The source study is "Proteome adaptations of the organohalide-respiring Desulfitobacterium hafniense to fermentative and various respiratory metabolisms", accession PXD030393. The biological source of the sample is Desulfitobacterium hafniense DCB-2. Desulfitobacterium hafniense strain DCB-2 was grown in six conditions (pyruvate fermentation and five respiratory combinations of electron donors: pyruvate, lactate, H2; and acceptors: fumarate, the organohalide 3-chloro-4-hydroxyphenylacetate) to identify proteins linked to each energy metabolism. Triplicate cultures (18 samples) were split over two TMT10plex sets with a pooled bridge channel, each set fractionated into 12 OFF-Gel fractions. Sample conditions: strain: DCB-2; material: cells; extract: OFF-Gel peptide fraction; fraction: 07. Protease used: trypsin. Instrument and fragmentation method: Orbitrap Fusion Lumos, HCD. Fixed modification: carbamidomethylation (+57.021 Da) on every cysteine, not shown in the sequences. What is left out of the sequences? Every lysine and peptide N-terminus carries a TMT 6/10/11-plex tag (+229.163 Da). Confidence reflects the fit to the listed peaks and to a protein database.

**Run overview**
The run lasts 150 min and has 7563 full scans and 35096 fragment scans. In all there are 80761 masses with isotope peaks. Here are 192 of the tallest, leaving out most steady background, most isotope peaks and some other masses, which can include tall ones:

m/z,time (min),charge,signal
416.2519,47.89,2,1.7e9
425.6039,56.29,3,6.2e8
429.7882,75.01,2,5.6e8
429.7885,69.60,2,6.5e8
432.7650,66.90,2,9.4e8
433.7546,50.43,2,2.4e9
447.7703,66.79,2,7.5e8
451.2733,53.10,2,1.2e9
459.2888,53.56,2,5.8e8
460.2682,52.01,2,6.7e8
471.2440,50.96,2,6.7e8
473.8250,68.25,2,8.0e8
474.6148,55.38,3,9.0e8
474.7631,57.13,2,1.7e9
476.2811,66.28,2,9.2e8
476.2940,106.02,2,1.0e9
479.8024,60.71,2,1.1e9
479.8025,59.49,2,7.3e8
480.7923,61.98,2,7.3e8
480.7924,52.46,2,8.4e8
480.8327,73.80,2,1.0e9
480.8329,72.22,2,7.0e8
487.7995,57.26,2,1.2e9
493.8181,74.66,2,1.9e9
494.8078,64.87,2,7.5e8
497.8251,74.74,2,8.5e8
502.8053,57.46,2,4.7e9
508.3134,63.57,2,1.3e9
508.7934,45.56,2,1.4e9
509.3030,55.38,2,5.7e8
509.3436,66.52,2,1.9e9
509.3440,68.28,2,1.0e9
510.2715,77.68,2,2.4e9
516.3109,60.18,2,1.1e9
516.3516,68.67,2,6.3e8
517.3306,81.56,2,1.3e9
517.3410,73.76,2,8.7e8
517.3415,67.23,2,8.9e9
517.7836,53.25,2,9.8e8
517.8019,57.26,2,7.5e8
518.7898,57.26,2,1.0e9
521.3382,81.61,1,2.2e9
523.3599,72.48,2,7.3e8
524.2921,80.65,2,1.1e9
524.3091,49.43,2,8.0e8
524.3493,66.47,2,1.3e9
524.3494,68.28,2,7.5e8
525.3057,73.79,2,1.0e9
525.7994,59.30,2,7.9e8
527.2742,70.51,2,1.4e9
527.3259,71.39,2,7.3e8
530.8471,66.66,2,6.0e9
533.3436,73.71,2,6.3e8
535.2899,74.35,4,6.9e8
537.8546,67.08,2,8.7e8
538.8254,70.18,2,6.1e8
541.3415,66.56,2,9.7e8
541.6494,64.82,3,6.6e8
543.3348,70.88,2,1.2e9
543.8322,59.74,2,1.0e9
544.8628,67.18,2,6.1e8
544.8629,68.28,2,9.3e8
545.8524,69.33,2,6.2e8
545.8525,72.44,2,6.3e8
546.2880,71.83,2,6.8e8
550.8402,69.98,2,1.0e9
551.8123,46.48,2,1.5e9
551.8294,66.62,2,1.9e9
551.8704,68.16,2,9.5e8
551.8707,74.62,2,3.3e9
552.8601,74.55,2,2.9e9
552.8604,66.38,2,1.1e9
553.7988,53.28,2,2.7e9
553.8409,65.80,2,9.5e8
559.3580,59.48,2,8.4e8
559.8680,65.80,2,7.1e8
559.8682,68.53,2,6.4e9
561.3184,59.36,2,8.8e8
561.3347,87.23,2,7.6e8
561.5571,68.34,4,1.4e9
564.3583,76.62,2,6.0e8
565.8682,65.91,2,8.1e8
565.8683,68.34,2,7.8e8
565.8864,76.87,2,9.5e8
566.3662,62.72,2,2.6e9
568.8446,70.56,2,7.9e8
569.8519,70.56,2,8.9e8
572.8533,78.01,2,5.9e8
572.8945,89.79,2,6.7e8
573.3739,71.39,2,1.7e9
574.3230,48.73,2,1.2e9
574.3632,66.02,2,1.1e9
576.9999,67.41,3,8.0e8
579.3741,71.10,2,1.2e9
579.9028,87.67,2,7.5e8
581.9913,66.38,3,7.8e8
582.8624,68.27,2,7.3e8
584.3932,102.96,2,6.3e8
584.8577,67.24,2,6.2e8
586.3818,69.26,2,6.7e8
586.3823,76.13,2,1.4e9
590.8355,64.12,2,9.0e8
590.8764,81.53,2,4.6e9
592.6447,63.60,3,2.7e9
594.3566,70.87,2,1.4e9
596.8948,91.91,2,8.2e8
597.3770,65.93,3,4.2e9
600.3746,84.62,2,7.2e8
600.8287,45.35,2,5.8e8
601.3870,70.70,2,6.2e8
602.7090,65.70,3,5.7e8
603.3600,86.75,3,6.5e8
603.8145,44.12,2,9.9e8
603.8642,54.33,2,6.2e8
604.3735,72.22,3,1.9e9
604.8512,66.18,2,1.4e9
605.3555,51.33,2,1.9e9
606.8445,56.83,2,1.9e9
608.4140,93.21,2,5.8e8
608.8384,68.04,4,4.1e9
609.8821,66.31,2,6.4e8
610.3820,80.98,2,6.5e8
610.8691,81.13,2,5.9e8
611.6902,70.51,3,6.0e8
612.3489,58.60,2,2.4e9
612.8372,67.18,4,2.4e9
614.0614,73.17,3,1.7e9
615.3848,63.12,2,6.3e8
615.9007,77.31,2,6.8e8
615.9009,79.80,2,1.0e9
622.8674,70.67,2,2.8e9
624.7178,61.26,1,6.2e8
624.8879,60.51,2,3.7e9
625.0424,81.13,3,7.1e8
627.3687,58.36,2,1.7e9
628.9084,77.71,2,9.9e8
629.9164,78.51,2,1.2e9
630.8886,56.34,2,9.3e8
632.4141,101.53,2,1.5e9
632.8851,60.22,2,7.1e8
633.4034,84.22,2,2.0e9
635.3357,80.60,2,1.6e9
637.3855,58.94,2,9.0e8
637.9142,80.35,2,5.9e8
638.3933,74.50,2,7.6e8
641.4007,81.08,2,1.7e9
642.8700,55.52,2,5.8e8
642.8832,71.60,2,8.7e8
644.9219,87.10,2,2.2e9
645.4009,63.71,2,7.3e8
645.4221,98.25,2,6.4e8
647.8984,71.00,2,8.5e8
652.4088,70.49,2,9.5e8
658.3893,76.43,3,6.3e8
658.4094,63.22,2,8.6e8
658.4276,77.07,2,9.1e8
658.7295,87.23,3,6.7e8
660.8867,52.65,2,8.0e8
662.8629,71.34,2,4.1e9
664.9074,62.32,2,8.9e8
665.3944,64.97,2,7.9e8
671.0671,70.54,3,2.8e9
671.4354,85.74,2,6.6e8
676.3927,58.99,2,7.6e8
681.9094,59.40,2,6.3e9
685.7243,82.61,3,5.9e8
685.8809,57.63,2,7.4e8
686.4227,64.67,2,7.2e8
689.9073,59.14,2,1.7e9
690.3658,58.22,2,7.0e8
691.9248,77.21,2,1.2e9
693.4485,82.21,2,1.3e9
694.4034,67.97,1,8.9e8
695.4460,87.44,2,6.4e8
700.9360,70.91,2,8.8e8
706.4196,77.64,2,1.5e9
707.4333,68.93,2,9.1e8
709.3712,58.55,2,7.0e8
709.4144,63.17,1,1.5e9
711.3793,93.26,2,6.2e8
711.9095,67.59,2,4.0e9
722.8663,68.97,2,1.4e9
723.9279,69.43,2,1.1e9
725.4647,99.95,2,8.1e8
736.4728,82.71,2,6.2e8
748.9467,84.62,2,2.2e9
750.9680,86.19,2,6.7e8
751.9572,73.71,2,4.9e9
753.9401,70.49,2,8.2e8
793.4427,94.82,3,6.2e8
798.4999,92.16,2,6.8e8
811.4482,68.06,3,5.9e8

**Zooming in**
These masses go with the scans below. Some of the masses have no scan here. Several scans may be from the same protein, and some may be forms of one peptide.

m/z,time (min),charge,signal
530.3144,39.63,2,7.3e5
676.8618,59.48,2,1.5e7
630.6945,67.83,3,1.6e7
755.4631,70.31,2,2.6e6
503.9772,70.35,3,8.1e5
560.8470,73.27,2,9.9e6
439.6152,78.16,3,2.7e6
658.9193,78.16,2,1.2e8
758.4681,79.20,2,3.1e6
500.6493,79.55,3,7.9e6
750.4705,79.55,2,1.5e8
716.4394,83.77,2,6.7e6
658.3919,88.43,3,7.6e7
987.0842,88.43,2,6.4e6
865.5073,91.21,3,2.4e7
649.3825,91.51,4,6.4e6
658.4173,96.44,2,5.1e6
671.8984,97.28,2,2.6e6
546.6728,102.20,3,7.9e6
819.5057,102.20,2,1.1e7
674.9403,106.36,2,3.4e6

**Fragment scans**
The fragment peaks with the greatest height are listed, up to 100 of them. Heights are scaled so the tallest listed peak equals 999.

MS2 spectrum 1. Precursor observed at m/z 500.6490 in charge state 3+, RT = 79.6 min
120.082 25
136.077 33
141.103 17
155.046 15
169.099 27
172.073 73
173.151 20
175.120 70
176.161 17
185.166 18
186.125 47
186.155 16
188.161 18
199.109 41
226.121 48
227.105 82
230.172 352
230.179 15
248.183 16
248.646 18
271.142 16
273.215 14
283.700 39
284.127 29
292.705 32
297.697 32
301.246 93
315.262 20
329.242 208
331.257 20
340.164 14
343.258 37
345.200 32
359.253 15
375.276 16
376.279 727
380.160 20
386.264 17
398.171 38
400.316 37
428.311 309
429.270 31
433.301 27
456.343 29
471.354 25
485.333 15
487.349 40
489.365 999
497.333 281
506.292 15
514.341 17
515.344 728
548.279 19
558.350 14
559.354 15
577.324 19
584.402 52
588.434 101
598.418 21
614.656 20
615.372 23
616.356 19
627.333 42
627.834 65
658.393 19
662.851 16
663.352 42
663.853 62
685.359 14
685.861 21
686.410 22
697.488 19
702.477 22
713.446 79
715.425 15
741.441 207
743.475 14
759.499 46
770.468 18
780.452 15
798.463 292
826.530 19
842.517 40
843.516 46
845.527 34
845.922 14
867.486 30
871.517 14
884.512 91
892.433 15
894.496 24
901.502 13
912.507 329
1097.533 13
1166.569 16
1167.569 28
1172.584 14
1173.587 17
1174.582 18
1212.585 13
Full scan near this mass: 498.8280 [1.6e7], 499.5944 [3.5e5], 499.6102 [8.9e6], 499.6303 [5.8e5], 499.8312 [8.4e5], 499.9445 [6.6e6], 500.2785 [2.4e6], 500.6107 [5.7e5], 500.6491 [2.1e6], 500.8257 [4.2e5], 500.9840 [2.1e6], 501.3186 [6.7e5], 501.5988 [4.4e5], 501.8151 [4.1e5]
Call: VVSPEGNVLK (confidence 99%)
Marked peaks: 172.073 internal GN, 199.109 internal PE-CO, 227.105 internal PE, 230.172 cleaved tag, 271.142 internal GNV, 284.127 internal PEG, 301.246 a1, 329.242 b1, 359.253 y1-NH3, 376.279 y1, 398.171 internal PEGN, 400.316 a2, 428.311 b2, 471.354 y2-H2O, 487.349 a3, 489.365 y2, 497.333 b3-H2O, 515.344 b3, 588.434 y3, 702.477 y4, 713.446 a5, 741.441 b5, 759.499 y5, 770.468 a6, 780.452 b6-H2O, 798.463 b6, 871.517 y6-NH3, 884.512 a7, 894.496 b7-H2O, 912.507 b7

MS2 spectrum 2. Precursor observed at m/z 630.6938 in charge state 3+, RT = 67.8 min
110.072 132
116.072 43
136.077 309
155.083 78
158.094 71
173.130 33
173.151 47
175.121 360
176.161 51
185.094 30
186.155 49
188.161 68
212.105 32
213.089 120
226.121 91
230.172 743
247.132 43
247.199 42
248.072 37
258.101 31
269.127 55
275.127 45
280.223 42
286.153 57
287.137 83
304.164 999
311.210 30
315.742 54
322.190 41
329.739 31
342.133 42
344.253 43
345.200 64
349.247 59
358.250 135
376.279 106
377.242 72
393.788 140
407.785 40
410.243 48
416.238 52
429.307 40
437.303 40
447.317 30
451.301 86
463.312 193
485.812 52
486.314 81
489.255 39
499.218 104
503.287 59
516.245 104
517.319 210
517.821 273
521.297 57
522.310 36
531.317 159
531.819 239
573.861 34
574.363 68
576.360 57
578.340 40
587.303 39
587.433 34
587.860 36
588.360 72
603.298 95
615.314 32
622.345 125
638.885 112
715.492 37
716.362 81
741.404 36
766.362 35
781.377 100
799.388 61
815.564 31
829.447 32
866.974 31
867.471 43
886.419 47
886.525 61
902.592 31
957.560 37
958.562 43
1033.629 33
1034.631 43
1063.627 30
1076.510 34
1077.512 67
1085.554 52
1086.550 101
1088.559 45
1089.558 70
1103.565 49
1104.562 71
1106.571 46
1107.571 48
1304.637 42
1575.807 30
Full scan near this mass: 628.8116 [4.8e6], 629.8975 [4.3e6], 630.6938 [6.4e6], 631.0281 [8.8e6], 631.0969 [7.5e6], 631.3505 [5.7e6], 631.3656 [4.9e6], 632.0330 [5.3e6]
Call: KAGVSCITVPDER (confidence 99%)
Marked peaks: 158.094 y1-NH3, 175.121 y1, 230.172 cleaved tag, 286.153 y2-H2O, 287.137 y2-NH3, 304.164 y2, 329.739 b2²⁺, 342.133 internal PDE, 349.247 b3-H2O²⁺, 358.250 b3²⁺, 407.785 b4²⁺, 451.301 b5²⁺, 499.218 y4-NH3, 516.245 y4, 522.310 b6-H2O²⁺, 531.317 b6²⁺, 587.433 b1, 587.860 b7²⁺, 615.314 y5, 715.492 b3, 716.362 y6, 829.447 y7, 1076.510 y9

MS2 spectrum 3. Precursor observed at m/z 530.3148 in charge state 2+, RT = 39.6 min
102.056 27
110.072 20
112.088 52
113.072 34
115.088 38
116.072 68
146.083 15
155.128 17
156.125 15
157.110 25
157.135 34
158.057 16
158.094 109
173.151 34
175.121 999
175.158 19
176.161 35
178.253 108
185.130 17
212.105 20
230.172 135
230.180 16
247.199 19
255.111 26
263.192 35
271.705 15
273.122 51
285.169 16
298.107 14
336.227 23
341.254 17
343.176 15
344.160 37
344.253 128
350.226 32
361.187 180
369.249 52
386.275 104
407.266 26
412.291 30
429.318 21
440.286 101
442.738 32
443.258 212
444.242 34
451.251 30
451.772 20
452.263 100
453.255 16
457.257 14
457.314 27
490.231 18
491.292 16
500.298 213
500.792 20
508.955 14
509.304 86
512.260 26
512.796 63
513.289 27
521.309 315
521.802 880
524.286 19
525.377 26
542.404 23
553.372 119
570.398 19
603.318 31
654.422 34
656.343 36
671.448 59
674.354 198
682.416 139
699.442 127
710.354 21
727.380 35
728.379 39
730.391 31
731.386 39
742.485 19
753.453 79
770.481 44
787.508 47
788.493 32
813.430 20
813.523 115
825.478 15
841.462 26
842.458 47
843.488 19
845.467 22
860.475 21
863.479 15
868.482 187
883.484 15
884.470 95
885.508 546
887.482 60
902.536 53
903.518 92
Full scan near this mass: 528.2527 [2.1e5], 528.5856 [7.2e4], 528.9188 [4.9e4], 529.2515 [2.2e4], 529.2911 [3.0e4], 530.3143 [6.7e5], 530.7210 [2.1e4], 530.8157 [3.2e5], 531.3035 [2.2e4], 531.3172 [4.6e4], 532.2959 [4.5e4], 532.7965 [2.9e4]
Call: RAIEADR (confidence 99%)
Marked peaks: 102.056 Imm-E, 112.088 Imm-R-NH3, 157.110 y1-H2O, 157.135 internal AI-CO, 158.094 y1-NH3, 175.121 y1, 185.130 internal AI, 230.172 cleaved tag, 273.122 y2-NH3, 343.176 y3-H2O, 344.160 y3-NH3, 350.226 b4²⁺, 361.187 y3, 386.275 b1, 429.318 a2, 440.286 b2-NH3, 443.258 b6²⁺, 457.314 b2, 490.231 y4, 521.309 precursor-H2O²⁺, 521.802 precursor-NH3²⁺, 542.404 a3, 553.372 b3-NH3, 570.398 b3, 603.318 y5, 656.343 y6-H2O, 671.448 a4, 674.354 y6, 682.416 b4-NH3, 699.442 b4, 742.485 a5, 753.453 b5-NH3, 770.481 b5, 868.482 b6-NH3, 885.508 b6

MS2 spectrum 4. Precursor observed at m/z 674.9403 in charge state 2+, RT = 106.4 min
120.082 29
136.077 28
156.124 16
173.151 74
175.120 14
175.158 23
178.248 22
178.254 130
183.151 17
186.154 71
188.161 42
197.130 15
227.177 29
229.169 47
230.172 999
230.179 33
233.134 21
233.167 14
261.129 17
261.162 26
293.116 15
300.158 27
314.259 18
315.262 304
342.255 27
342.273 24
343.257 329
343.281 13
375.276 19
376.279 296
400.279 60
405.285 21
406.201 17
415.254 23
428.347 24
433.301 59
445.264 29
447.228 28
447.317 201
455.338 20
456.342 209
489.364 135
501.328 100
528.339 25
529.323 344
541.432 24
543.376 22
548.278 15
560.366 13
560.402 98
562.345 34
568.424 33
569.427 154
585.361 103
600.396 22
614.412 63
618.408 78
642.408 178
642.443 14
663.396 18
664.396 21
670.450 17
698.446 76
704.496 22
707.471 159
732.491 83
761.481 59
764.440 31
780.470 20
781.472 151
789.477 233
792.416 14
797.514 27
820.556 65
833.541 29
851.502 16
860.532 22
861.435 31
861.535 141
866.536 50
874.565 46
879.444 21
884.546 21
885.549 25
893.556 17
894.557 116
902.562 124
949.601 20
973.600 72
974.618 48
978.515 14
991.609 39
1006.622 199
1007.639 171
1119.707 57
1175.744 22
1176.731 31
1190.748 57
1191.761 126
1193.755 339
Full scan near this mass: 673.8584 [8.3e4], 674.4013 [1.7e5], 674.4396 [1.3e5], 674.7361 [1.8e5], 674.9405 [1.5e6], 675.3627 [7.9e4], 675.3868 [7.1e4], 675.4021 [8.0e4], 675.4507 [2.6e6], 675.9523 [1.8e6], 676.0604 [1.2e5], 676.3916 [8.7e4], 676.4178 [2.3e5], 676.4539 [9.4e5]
Call: IGEIFLAK (confidence 99%)
Marked peaks: 120.082 Imm-F, 230.172 cleaved tag, 300.158 internal GEI, 315.262 a1, 343.257 b1, 376.279 y1, 400.279 b2, 447.228 internal GEIF, 447.317 y2, 501.328 a3, 529.323 b3, 543.376 y3-NH3, 560.402 y3, 614.412 a4, 642.408 b4, 707.471 y4, 761.481 a5, 789.477 b5, 820.556 y5, 874.565 a6, 884.546 b6-H2O, 902.562 b6, 949.601 y6, 973.600 b7, 1006.622 y7
Probable second peptide in the scan: ILLYEIK, 2+, precursor 675.45. Ions: 456.342 b2, 489.364 y2, 569.427 b3, 618.408 y3, 732.491 b4, 781.472 y4, 861.535 b5, 894.557 y5, 974.618 b6, 1007.639 y6

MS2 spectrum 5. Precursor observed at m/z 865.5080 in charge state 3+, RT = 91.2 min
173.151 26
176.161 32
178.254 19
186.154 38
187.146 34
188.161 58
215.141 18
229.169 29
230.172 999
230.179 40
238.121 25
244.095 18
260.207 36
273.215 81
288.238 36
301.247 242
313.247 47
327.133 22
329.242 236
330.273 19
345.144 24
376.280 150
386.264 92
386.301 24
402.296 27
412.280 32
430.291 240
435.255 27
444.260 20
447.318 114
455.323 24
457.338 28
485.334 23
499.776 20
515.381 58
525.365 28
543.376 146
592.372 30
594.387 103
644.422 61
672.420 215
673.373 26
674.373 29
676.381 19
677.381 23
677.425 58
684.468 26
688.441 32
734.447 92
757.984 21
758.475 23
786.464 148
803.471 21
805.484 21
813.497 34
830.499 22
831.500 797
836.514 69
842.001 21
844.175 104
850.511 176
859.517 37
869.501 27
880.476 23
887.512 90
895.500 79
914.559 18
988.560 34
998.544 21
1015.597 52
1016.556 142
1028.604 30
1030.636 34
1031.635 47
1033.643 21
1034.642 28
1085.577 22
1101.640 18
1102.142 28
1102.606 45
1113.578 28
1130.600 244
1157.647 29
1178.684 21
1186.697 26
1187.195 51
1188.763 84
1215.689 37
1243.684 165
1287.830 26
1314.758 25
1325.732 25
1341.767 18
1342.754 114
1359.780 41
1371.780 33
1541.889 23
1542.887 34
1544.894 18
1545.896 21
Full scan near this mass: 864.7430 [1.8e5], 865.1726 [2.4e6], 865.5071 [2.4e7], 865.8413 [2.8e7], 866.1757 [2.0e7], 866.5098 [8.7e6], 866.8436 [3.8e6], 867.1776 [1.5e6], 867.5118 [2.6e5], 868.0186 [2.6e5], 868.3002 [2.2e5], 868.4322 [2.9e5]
Call: VTIENTENLVKPGM[+15.9949]FAK (confidence 98%)
Marked peaks: 187.146 internal TI-CO, 215.141 internal TI, 230.172 cleaved tag, 244.095 internal EN, 301.247 a1, 327.133 internal ENT-H2O, 329.242 b1, 345.144 internal ENT, 376.280 y1, 402.296 a2, 412.280 b2-H2O, 430.291 b2, 447.318 y2, 455.323 internal KP, 457.338 internal VK, 515.381 a3, 525.365 b3-H2O, 543.376 b3, 594.387 y3, 644.422 a4, 672.420 b4, 677.425 y4-CH4SO, 684.468 internal NLVK, 734.447 y5-CH4SO, 786.464 b5, 831.500 y6-CH4SO, 842.001 b11-NH3²⁺, 844.175 precursor-CH4SO³⁺, 850.511 b11²⁺, 859.517 a6, 869.501 b6-H2O, 887.512 b6, 895.500 y6, 988.560 a7, 998.544 b7-H2O, 1016.556 b7, 1102.606 a8, 1113.578 b8-NH3, 1130.600 b8, 1188.763 y7-CH4SO, 1215.689 a9, 1243.684 b9, 1287.830 y8-CH4SO, 1314.758 a10, 1325.732 b10-NH3, 1342.754 b10

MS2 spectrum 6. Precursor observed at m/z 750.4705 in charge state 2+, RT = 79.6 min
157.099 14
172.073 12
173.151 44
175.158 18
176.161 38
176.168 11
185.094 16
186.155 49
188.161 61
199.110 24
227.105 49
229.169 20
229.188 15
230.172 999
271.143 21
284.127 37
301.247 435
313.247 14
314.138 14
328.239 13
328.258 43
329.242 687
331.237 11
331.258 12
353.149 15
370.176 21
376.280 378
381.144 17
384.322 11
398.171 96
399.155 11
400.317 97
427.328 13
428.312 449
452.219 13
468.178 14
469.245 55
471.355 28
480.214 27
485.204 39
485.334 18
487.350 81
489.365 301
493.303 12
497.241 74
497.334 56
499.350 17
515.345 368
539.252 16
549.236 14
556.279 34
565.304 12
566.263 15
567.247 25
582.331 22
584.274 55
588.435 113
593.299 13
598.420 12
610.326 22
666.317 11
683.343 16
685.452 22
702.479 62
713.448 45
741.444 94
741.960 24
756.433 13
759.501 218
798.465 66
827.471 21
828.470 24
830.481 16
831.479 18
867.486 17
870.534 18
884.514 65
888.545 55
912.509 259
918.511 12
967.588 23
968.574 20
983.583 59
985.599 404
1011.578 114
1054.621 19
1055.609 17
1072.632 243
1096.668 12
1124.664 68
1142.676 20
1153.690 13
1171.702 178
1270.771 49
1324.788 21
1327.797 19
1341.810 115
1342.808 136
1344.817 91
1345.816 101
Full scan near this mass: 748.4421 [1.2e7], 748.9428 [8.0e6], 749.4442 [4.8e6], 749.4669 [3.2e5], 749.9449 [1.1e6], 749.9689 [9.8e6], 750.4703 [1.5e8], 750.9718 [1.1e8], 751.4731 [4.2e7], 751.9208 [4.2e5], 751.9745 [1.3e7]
Same neutral mass as scan 1, in a different charge state and at about the same time. Shared peaks include that scan's b5, b6, b7, y1, y2, y3, y4 and y5.
Call: VVSPEGNVLK (confidence 99%)
Marked peaks: 157.099 internal SP-CO, 172.073 internal GN, 185.094 internal SP, 199.110 internal PE-CO, 227.105 internal PE, 230.172 cleaved tag, 271.143 internal GNV, 284.127 internal PEG, 301.247 a1, 314.138 internal SPE, 329.242 b1, 376.280 y1, 398.171 internal PEGN, 400.317 a2, 428.312 b2, 471.355 y2-H2O, 487.350 a3, 489.365 y2, 493.303 y7²⁺, 497.241 internal PEGNV, 497.334 b3-H2O, 515.345 b3, 588.435 y3, 610.326 internal PEGNVL, 685.452 y4-NH3, 702.479 y4, 713.448 a5, 741.444 b5, 741.960 precursor-NH3²⁺, 759.501 y5, 798.465 b6, 870.534 y6-H2O, 884.514 a7, 888.545 y6, 912.509 b7, 967.588 y7-H2O, 968.574 y7-NH3, 983.583 a8, 985.599 y7, 1011.578 b8, 1054.621 y8-H2O, 1055.609 y8-NH3, 1072.632 y8, 1096.668 a9, 1124.664 b9, 1153.690 y9-H2O, 1171.702 y9

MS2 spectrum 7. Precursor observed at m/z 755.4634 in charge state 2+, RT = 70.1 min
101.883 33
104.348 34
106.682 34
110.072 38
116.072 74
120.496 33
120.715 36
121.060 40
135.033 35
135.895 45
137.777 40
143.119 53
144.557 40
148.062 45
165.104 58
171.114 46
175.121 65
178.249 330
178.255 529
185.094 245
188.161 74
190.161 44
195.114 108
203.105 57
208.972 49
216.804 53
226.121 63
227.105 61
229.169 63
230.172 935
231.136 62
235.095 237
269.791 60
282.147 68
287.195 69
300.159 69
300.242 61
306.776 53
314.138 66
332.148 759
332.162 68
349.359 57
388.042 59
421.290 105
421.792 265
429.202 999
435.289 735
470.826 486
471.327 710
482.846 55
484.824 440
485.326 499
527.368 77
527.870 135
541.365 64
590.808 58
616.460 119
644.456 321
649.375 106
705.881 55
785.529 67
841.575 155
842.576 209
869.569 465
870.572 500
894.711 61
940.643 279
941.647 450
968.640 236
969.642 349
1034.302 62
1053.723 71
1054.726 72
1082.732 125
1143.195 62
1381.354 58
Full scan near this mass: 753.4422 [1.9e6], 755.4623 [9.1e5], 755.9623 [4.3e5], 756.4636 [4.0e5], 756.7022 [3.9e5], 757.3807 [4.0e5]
Call: GKPQVIPPSE (confidence 99%)
Marked peaks: 148.062 y1, 230.172 cleaved tag, 235.095 y2, 282.147 internal PPS, 287.195 b1, 314.138 y3-H2O, 332.148 y3, 429.202 y4, 484.824 b5²⁺, 485.326 b5²⁺ M+1, 541.365 b6²⁺, 616.460 a2, 644.456 b2, 841.575 a4, 869.569 b4, 870.572 b4 M+1, 940.643 a5, 968.640 b5

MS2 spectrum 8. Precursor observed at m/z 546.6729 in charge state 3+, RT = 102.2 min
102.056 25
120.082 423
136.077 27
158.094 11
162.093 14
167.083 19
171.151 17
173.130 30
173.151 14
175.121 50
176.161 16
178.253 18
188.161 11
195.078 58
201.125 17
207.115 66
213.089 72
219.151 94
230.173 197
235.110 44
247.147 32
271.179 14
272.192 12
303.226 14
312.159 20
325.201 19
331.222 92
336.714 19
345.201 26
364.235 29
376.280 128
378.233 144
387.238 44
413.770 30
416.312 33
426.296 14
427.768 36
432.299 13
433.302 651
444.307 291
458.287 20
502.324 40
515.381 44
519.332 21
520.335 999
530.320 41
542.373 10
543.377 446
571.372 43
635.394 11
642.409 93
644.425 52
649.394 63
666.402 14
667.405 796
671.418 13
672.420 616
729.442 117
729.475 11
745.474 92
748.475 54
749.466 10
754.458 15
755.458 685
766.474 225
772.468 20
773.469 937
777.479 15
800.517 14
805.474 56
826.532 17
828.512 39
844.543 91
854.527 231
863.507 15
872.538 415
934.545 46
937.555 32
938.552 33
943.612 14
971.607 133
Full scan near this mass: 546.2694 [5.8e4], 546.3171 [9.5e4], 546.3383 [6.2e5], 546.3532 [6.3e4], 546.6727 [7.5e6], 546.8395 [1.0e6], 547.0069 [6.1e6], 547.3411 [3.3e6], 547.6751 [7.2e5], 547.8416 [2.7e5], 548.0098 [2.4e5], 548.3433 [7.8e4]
Call: TLVETVVFSGK (confidence 99%)
Marked peaks: 102.056 Imm-E, 120.082 Imm-F, 173.130 internal TV-CO, 201.125 internal TV, 207.115 internal FS-CO, 219.151 internal VF-CO, 230.173 cleaved tag, 235.110 internal FS, 247.147 internal VF, 303.226 a1, 325.201 y4-H2O²⁺, 331.222 b1, 376.280 y1, 416.312 a2, 426.296 b2-H2O, 433.302 y2, 444.307 b2, 502.324 y3-H2O, 515.381 a3, 520.335 y3, 543.377 b3, 644.425 a4, 649.394 y4-H2O, 667.405 y4, 672.420 b4, 745.474 a5, 755.458 b5-H2O, 766.474 y5, 773.469 b5, 844.543 a6, 854.527 b6-H2O, 872.538 b6, 943.612 a7, 971.607 b7

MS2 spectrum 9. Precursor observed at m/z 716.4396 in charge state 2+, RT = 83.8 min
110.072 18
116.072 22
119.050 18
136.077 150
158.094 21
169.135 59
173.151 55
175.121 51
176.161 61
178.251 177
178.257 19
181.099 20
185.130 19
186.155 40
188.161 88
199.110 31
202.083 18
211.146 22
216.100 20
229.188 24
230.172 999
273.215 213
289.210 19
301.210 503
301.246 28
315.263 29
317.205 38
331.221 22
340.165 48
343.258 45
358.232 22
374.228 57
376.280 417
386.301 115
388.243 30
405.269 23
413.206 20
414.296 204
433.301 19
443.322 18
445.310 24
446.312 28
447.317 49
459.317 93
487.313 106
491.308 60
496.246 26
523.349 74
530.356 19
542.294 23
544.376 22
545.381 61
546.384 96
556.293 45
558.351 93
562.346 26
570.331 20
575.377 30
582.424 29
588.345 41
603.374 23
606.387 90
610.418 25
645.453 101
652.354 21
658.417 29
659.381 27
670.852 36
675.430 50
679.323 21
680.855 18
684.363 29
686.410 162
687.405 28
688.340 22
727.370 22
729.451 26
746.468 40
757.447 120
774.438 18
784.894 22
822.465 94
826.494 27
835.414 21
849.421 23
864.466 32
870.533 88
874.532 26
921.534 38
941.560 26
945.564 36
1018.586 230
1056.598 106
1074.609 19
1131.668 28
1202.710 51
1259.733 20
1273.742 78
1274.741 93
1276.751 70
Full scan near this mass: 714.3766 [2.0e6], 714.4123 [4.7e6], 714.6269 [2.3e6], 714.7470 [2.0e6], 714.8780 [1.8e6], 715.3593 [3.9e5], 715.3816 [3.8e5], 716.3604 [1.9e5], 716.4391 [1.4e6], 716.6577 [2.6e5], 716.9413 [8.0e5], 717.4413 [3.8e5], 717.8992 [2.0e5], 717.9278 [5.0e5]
Call: SGLAQALADK (confidence 99%)
Marked peaks: 230.172 cleaved tag, 289.210 a1, 317.205 b1, 374.228 b2, 376.280 y1, 459.317 a3, 487.313 b3, 491.308 y2, 530.356 a4, 558.351 b4, 562.346 y3, 658.417 a5, 675.430 y4, 686.410 b5, 729.451 a6, 746.468 y5, 757.447 b6, 870.533 b7, 874.532 y6, 945.564 y7, 1056.598 b9

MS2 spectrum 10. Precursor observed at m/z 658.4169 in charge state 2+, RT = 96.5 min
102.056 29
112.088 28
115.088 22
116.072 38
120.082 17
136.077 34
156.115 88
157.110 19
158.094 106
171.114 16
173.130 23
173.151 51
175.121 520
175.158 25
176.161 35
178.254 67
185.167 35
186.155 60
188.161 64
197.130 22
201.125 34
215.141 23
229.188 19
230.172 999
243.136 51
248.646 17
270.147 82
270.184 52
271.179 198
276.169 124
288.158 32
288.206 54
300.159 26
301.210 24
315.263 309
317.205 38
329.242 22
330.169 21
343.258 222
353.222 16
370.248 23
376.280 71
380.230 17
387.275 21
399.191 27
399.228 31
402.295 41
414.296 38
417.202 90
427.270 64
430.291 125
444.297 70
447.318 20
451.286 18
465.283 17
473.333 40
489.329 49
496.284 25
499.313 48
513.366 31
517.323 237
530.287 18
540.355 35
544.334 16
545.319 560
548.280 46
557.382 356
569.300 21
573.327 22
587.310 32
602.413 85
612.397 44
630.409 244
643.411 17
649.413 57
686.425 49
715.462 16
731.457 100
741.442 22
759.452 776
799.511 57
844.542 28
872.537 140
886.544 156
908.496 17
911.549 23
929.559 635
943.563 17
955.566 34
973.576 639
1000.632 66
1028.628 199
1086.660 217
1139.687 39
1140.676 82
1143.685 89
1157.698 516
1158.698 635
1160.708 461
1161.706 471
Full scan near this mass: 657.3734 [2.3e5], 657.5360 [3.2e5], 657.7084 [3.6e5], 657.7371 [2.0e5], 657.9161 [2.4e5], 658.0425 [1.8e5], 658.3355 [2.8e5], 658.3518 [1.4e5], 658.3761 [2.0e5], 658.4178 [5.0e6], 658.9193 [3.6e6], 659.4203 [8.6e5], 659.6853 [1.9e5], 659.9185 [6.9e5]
Call: ISSIEIGVIR (confidence 99%)
Marked peaks: 102.056 Imm-E, 112.088 Imm-R-NH3, 157.110 y1-H2O, 158.094 y1-NH3, 171.114 internal IG, 173.130 internal SI-CO, 175.121 y1, 201.125 internal SI, 215.141 internal IE-CO, 230.172 cleaved tag, 243.136 internal IE, 270.147 internal SSI-H2O, 270.184 internal IGV, 271.179 y2-NH3, 288.158 internal SSI, 288.206 y2, 300.159 internal EIG, 315.263 a1, 330.169 internal SIE, 343.258 b1, 370.248 y3-NH3, 387.275 y3, 399.228 internal EIGV, 402.295 a2, 417.202 internal SSIE, 427.270 y4-NH3, 430.291 b2, 444.297 y4, 489.329 a3, 499.313 b3-H2O, 517.323 b3, 540.355 y5-NH3, 557.382 y5, 602.413 a4, 612.397 b4-H2O, 630.409 b4, 649.413 precursor-H2O²⁺, 686.425 y6, 731.457 a5, 741.442 b5-H2O, 759.452 b5, 799.511 y7, 844.542 a6, 872.537 b6, 886.544 y8, 911.549 b7-H2O, 929.559 b7, 955.566 y9-H2O, 973.576 y9, 1000.632 a8, 1028.628 b8

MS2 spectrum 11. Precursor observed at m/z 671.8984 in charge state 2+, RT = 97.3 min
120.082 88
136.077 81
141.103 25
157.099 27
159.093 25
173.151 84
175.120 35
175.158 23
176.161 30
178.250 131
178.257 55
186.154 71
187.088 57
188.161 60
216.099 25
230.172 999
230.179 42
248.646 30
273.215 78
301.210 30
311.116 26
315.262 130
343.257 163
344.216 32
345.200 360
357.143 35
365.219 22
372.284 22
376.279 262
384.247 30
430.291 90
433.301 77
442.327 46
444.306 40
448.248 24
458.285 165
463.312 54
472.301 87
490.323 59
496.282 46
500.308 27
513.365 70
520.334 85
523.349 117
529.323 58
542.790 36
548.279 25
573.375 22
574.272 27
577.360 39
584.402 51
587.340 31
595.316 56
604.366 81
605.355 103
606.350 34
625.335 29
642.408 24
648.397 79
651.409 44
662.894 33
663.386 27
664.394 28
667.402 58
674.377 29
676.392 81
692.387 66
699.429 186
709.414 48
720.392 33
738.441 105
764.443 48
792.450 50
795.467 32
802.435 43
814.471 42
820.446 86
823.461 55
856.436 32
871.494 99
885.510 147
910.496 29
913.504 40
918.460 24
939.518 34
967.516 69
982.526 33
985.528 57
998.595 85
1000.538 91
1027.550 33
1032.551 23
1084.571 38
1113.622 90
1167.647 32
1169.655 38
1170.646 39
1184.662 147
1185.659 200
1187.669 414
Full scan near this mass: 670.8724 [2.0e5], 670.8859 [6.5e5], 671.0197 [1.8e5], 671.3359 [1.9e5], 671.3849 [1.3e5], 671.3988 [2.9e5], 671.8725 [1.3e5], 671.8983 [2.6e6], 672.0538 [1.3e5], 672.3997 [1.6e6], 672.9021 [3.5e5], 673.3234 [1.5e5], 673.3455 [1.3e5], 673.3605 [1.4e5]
Call: IEGFFSGK (confidence 95%)
Marked peaks: 120.082 Imm-F, 230.172 cleaved tag, 315.262 a1, 343.257 b1, 376.279 y1, 433.301 y2, 444.306 a2, 472.301 b2, 520.334 y3, 529.323 b3, 648.397 a4, 662.894 precursor-H2O²⁺, 663.386 precursor-NH3²⁺, 667.402 y4, 676.392 b4, 795.467 a5, 814.471 y5, 823.461 b5, 871.494 y6, 910.496 b6, 939.518 a7, 967.516 b7, 982.526 y7-H2O, 1000.538 y7

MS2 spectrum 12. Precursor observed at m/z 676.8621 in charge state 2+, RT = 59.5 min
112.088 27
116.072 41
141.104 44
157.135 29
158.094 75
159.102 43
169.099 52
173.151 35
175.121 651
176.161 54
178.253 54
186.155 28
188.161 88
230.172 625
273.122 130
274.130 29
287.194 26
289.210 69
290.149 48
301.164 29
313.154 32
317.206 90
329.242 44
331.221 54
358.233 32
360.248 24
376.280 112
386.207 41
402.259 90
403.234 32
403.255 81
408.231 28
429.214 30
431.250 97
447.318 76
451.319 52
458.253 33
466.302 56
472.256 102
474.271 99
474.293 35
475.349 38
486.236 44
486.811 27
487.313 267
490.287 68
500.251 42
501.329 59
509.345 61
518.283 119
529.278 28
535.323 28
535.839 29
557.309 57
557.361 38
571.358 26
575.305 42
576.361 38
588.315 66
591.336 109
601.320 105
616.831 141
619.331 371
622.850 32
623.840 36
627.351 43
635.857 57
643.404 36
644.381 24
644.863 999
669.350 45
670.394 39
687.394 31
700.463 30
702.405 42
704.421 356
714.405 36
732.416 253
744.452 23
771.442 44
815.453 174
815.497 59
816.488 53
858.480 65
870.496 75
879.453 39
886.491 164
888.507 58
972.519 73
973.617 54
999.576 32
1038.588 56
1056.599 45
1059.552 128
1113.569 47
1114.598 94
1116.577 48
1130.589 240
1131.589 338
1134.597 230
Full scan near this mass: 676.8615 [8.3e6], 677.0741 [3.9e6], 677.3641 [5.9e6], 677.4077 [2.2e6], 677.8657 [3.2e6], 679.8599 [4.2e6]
Call: SNSTIM[+15.9949]AIDR (confidence 99%)
Marked peaks: 112.088 Imm-R-NH3, 158.094 y1-NH3, 175.121 y1, 230.172 cleaved tag, 273.122 y2-NH3, 289.210 a1, 290.149 y2, 317.206 b1, 386.207 y3-NH3, 403.234 y3, 403.255 a2, 431.250 b2, 474.271 y4, 490.287 a3, 518.283 b3, 557.309 y5-CH4SO, 591.336 a4, 601.320 b4-H2O, 619.331 b4, 644.863 precursor-CH4SO²⁺, 670.394 y6-CH4SO, 704.421 a5, 714.405 b5-H2O, 732.416 b5, 771.442 y7-CH4SO, 815.453 b6-CH4SO, 858.480 y8-CH4SO, 879.453 b6, 886.491 b7-CH4SO, 972.519 y9-CH4SO, 999.576 b8-CH4SO, 1114.598 b9-CH4SO

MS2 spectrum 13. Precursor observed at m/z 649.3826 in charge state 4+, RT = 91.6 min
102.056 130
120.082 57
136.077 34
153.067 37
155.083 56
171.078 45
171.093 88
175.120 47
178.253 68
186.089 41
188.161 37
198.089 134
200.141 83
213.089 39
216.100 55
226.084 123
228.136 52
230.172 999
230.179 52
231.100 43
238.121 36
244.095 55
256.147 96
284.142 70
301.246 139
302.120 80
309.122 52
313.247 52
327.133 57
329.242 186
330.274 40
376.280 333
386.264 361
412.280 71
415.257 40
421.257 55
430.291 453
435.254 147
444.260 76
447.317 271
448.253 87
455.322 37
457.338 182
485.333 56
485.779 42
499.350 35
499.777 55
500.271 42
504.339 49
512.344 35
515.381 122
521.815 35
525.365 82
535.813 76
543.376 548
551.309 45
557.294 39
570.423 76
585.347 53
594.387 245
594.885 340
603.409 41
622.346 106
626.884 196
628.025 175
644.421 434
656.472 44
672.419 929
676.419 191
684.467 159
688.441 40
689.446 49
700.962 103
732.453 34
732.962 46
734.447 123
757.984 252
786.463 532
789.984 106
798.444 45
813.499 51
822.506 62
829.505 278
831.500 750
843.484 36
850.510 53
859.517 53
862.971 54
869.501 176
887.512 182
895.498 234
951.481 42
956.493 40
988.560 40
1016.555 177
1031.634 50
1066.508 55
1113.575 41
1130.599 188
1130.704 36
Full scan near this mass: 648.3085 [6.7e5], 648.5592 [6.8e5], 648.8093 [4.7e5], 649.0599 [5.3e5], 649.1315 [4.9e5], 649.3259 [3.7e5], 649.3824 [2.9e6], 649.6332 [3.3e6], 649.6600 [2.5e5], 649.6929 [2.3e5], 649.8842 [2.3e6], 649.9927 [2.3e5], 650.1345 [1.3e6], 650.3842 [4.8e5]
Same neutral mass as scan 5, in a different charge state and at about the same time. The peaks in common include that scan's b6, b7, b8, b11²⁺, y1, y2, y3 and y6.
Call: VTIENTENLVKPGM[+15.9949]FAK (confidence 99%)
Marked peaks: 102.056 Imm-E, 120.082 Imm-F, 155.083 internal PG, 198.089 internal NT-H2O, 200.141 internal NL-CO, 213.089 internal TE-H2O, 216.100 internal NT, 226.084 internal EN-H2O, 228.136 internal NL, 230.172 cleaved tag, 231.100 internal TE, 244.095 internal EN, 301.246 a1, 302.120 internal PGM[+15.9949], 329.242 b1, 376.280 y1, 412.280 b2-H2O, 430.291 b2, 447.317 y2, 448.253 y6²⁺, 455.322 internal KP, 457.338 internal VK, 512.344 internal KPG, 515.381 a3, 525.365 b3-H2O, 543.376 b3, 570.423 internal LVK, 594.387 y3, 594.885 y7-CH4SO²⁺, 626.884 y7²⁺, 644.421 a4, 672.419 b4, 676.419 y8²⁺, 684.467 internal NLVK, 700.962 y9-CH4SO²⁺, 732.962 y9²⁺, 734.447 y5-CH4SO, 757.984 y10-CH4SO²⁺, 786.463 b5, 789.984 y10²⁺, 798.444 y5, 831.500 y6-CH4SO, 850.510 b11²⁺, 859.517 a6, 869.501 b6-H2O, 887.512 b6, 895.498 y6, 988.560 a7, 1016.555 b7, 1113.575 b8-NH3, 1130.599 b8

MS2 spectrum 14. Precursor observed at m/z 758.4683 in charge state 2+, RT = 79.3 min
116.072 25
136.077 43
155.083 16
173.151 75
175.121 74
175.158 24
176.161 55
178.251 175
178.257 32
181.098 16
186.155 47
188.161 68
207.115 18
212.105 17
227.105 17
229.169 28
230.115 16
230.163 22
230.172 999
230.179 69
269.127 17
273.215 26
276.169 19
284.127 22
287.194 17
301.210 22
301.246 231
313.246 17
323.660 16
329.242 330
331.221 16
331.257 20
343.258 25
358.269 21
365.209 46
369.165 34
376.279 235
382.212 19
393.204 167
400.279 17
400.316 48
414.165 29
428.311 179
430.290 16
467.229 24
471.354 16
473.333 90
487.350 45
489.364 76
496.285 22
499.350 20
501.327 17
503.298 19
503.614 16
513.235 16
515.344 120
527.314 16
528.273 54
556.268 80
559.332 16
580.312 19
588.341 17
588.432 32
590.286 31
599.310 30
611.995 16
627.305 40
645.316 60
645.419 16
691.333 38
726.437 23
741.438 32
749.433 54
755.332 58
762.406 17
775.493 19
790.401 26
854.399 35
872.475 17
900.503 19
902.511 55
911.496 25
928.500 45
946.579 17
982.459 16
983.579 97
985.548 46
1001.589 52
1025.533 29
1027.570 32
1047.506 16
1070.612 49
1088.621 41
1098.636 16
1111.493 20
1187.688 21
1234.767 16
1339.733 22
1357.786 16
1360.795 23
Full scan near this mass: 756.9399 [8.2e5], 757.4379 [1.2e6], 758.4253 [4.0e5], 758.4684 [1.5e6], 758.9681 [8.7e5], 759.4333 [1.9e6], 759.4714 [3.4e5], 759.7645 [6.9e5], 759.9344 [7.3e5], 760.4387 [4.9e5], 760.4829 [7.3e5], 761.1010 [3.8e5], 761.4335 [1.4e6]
Call: unknown

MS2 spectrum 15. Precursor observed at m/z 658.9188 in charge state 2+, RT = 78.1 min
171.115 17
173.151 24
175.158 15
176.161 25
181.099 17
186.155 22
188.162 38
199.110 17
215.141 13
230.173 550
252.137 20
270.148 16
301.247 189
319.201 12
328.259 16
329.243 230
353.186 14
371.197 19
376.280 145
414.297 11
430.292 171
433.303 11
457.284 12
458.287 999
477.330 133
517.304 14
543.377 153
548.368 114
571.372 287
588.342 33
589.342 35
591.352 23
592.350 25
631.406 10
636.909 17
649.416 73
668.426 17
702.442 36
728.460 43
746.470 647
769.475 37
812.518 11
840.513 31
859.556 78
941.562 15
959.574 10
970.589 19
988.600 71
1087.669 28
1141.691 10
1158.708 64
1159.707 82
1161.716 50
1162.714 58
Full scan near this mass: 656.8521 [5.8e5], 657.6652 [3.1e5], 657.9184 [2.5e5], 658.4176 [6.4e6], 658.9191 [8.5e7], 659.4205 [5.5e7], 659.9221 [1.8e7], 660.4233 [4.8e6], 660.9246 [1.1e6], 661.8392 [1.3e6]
Call: VEIPTATK (confidence 99%)
Marked peaks: 171.115 internal PT-CO, 181.099 internal PT-H2O, 199.110 internal PT, 230.173 cleaved tag, 252.137 internal PTA-H2O, 270.148 internal PTA, 301.247 a1, 329.243 b1, 371.197 internal PTAT, 376.280 y1, 430.292 a2, 458.287 b2, 477.330 y2, 543.377 a3, 548.368 y3, 571.372 b3, 631.406 y4-H2O, 649.416 y4, 668.426 b4, 728.460 y5-H2O, 746.470 y5, 769.475 b5, 812.518 a6, 840.513 b6, 859.556 y6, 941.562 b7, 970.589 y7-H2O, 988.600 y7

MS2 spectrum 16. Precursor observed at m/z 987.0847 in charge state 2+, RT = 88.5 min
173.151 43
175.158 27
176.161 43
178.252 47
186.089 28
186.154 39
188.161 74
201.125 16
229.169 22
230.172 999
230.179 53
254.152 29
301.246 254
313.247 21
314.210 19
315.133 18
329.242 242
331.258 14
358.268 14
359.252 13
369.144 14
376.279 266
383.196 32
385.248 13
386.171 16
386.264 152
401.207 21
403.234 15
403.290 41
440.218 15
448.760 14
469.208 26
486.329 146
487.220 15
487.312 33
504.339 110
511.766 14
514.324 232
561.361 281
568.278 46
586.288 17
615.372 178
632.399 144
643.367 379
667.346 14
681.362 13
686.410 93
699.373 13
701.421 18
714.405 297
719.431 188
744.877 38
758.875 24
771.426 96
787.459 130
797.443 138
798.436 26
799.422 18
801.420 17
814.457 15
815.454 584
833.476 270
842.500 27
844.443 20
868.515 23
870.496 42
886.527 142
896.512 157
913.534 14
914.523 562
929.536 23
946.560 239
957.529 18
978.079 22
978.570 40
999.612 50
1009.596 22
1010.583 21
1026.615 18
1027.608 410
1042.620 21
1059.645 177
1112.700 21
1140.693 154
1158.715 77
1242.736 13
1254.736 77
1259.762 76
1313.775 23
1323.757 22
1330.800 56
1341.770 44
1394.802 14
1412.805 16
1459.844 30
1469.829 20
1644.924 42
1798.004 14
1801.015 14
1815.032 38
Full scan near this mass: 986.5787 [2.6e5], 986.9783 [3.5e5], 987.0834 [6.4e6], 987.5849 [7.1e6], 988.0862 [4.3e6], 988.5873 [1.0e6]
Call: VGQEATVIINSAGQK (confidence 99%)
Marked peaks: 186.089 internal GQ, 201.125 internal TV, 230.172 cleaved tag, 301.246 a1, 314.210 internal TVI, 315.133 internal GQE, 329.242 b1, 358.268 a2, 359.252 y1-NH3, 376.279 y1, 385.248 internal ATVI, 386.171 internal GQEA, 386.264 b2, 401.207 internal EATV, 486.329 a3, 487.312 y2-NH3, 504.339 y2, 514.324 b3, 561.361 y3, 615.372 y4-NH3, 632.399 y4, 643.367 b4, 686.410 a5, 701.421 y5-H2O, 714.405 b5, 719.431 y5, 787.459 a6, 797.443 b6-H2O, 814.457 y14-NH3²⁺, 815.454 b6, 833.476 y6, 886.527 a7, 896.512 b7-H2O, 914.523 b7, 929.536 y7-NH3, 946.560 y7, 978.079 precursor-H2O²⁺, 978.570 precursor-NH3²⁺, 999.612 a8, 1009.596 b8-H2O, 1010.583 b8-NH3, 1027.608 b8, 1042.620 y8-NH3, 1059.645 y8, 1112.700 a9, 1140.693 b9, 1158.715 y9, 1242.736 y10-NH3, 1254.736 b10, 1259.762 y10, 1313.775 y11-NH3, 1323.757 b11-H2O, 1330.800 y11, 1341.770 b11, 1394.802 b12-H2O, 1412.805 b12, 1459.844 y12, 1469.829 b13, 1644.924 y14

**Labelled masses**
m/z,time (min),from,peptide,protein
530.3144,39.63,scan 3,RAIEADR,Replication-associated recombination protein A (B8FQR3)
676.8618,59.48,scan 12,SNSTIM[+15.9949]AIDR,Replication-associated recombination protein A (B8FQR3)
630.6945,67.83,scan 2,KAGVSCITVPDER,D-amino-acid transaminase (B8FVN2)
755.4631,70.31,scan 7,GKPQVIPPSE,Replication-associated recombination protein A (B8FQR3)
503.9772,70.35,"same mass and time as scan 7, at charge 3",GKPQVIPPSE,Replication-associated recombination protein A (B8FQR3)
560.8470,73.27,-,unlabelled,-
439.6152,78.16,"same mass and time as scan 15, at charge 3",VEIPTATK,"Efflux transporter, RND family, MFP subunit (B8FWM4)"
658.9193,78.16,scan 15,VEIPTATK,"Efflux transporter, RND family, MFP subunit (B8FWM4)"
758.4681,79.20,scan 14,unlabelled,-
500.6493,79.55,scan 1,VVSPEGNVLK,atpC
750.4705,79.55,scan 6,VVSPEGNVLK,atpC
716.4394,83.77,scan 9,SGLAQALADK,Replication-associated recombination protein A (B8FQR3)
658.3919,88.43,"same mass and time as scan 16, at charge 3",VGQEATVIINSAGQK,"Efflux transporter, RND family, MFP subunit (B8FWM4)"
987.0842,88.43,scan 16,VGQEATVIINSAGQK,"Efflux transporter, RND family, MFP subunit (B8FWM4)"
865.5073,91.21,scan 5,VTIENTENLVKPGM[+15.9949]FAK,"Efflux transporter, RND family, MFP subunit (B8FWM4)"
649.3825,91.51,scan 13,VTIENTENLVKPGM[+15.9949]FAK,"Efflux transporter, RND family, MFP subunit (B8FWM4)"
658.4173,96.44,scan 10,ISSIEIGVIR,atpC
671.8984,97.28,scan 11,IEGFFSGK,PRC-barrel domain protein (B8FZA4)
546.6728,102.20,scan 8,TLVETVVFSGK,"Efflux transporter, RND family, MFP subunit (B8FWM4)"
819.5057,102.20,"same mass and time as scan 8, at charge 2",TLVETVVFSGK,"Efflux transporter, RND family, MFP subunit (B8FWM4)"
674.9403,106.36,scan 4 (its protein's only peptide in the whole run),IGEIFLAK,Methyltransferase type 11 domain-containing protein (B8FX67) (rests on one peptide)

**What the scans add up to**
- Scans 1, 6 and 10: 2 peptides of ATP synthase epsilon chain (atpC, B8FZ33). These scans cover residues 9-18 and 43-52 of its 132 residues.
- Scans 3, 7, 9 and 12: 4 peptides of Replication-associated recombination protein A (Dhaf_3583, B8FQR3). These scans cover residues 43-49, 173-182, 346-355 and 428-437 of its 437 residues.
- Scans 5, 8, 13, 15 and 16: 4 peptides of Efflux transporter, RND family, MFP subunit (Dhaf_4521, B8FWM4). These scans cover residues 49-59, 240-254 and 278-302 of its 379 residues.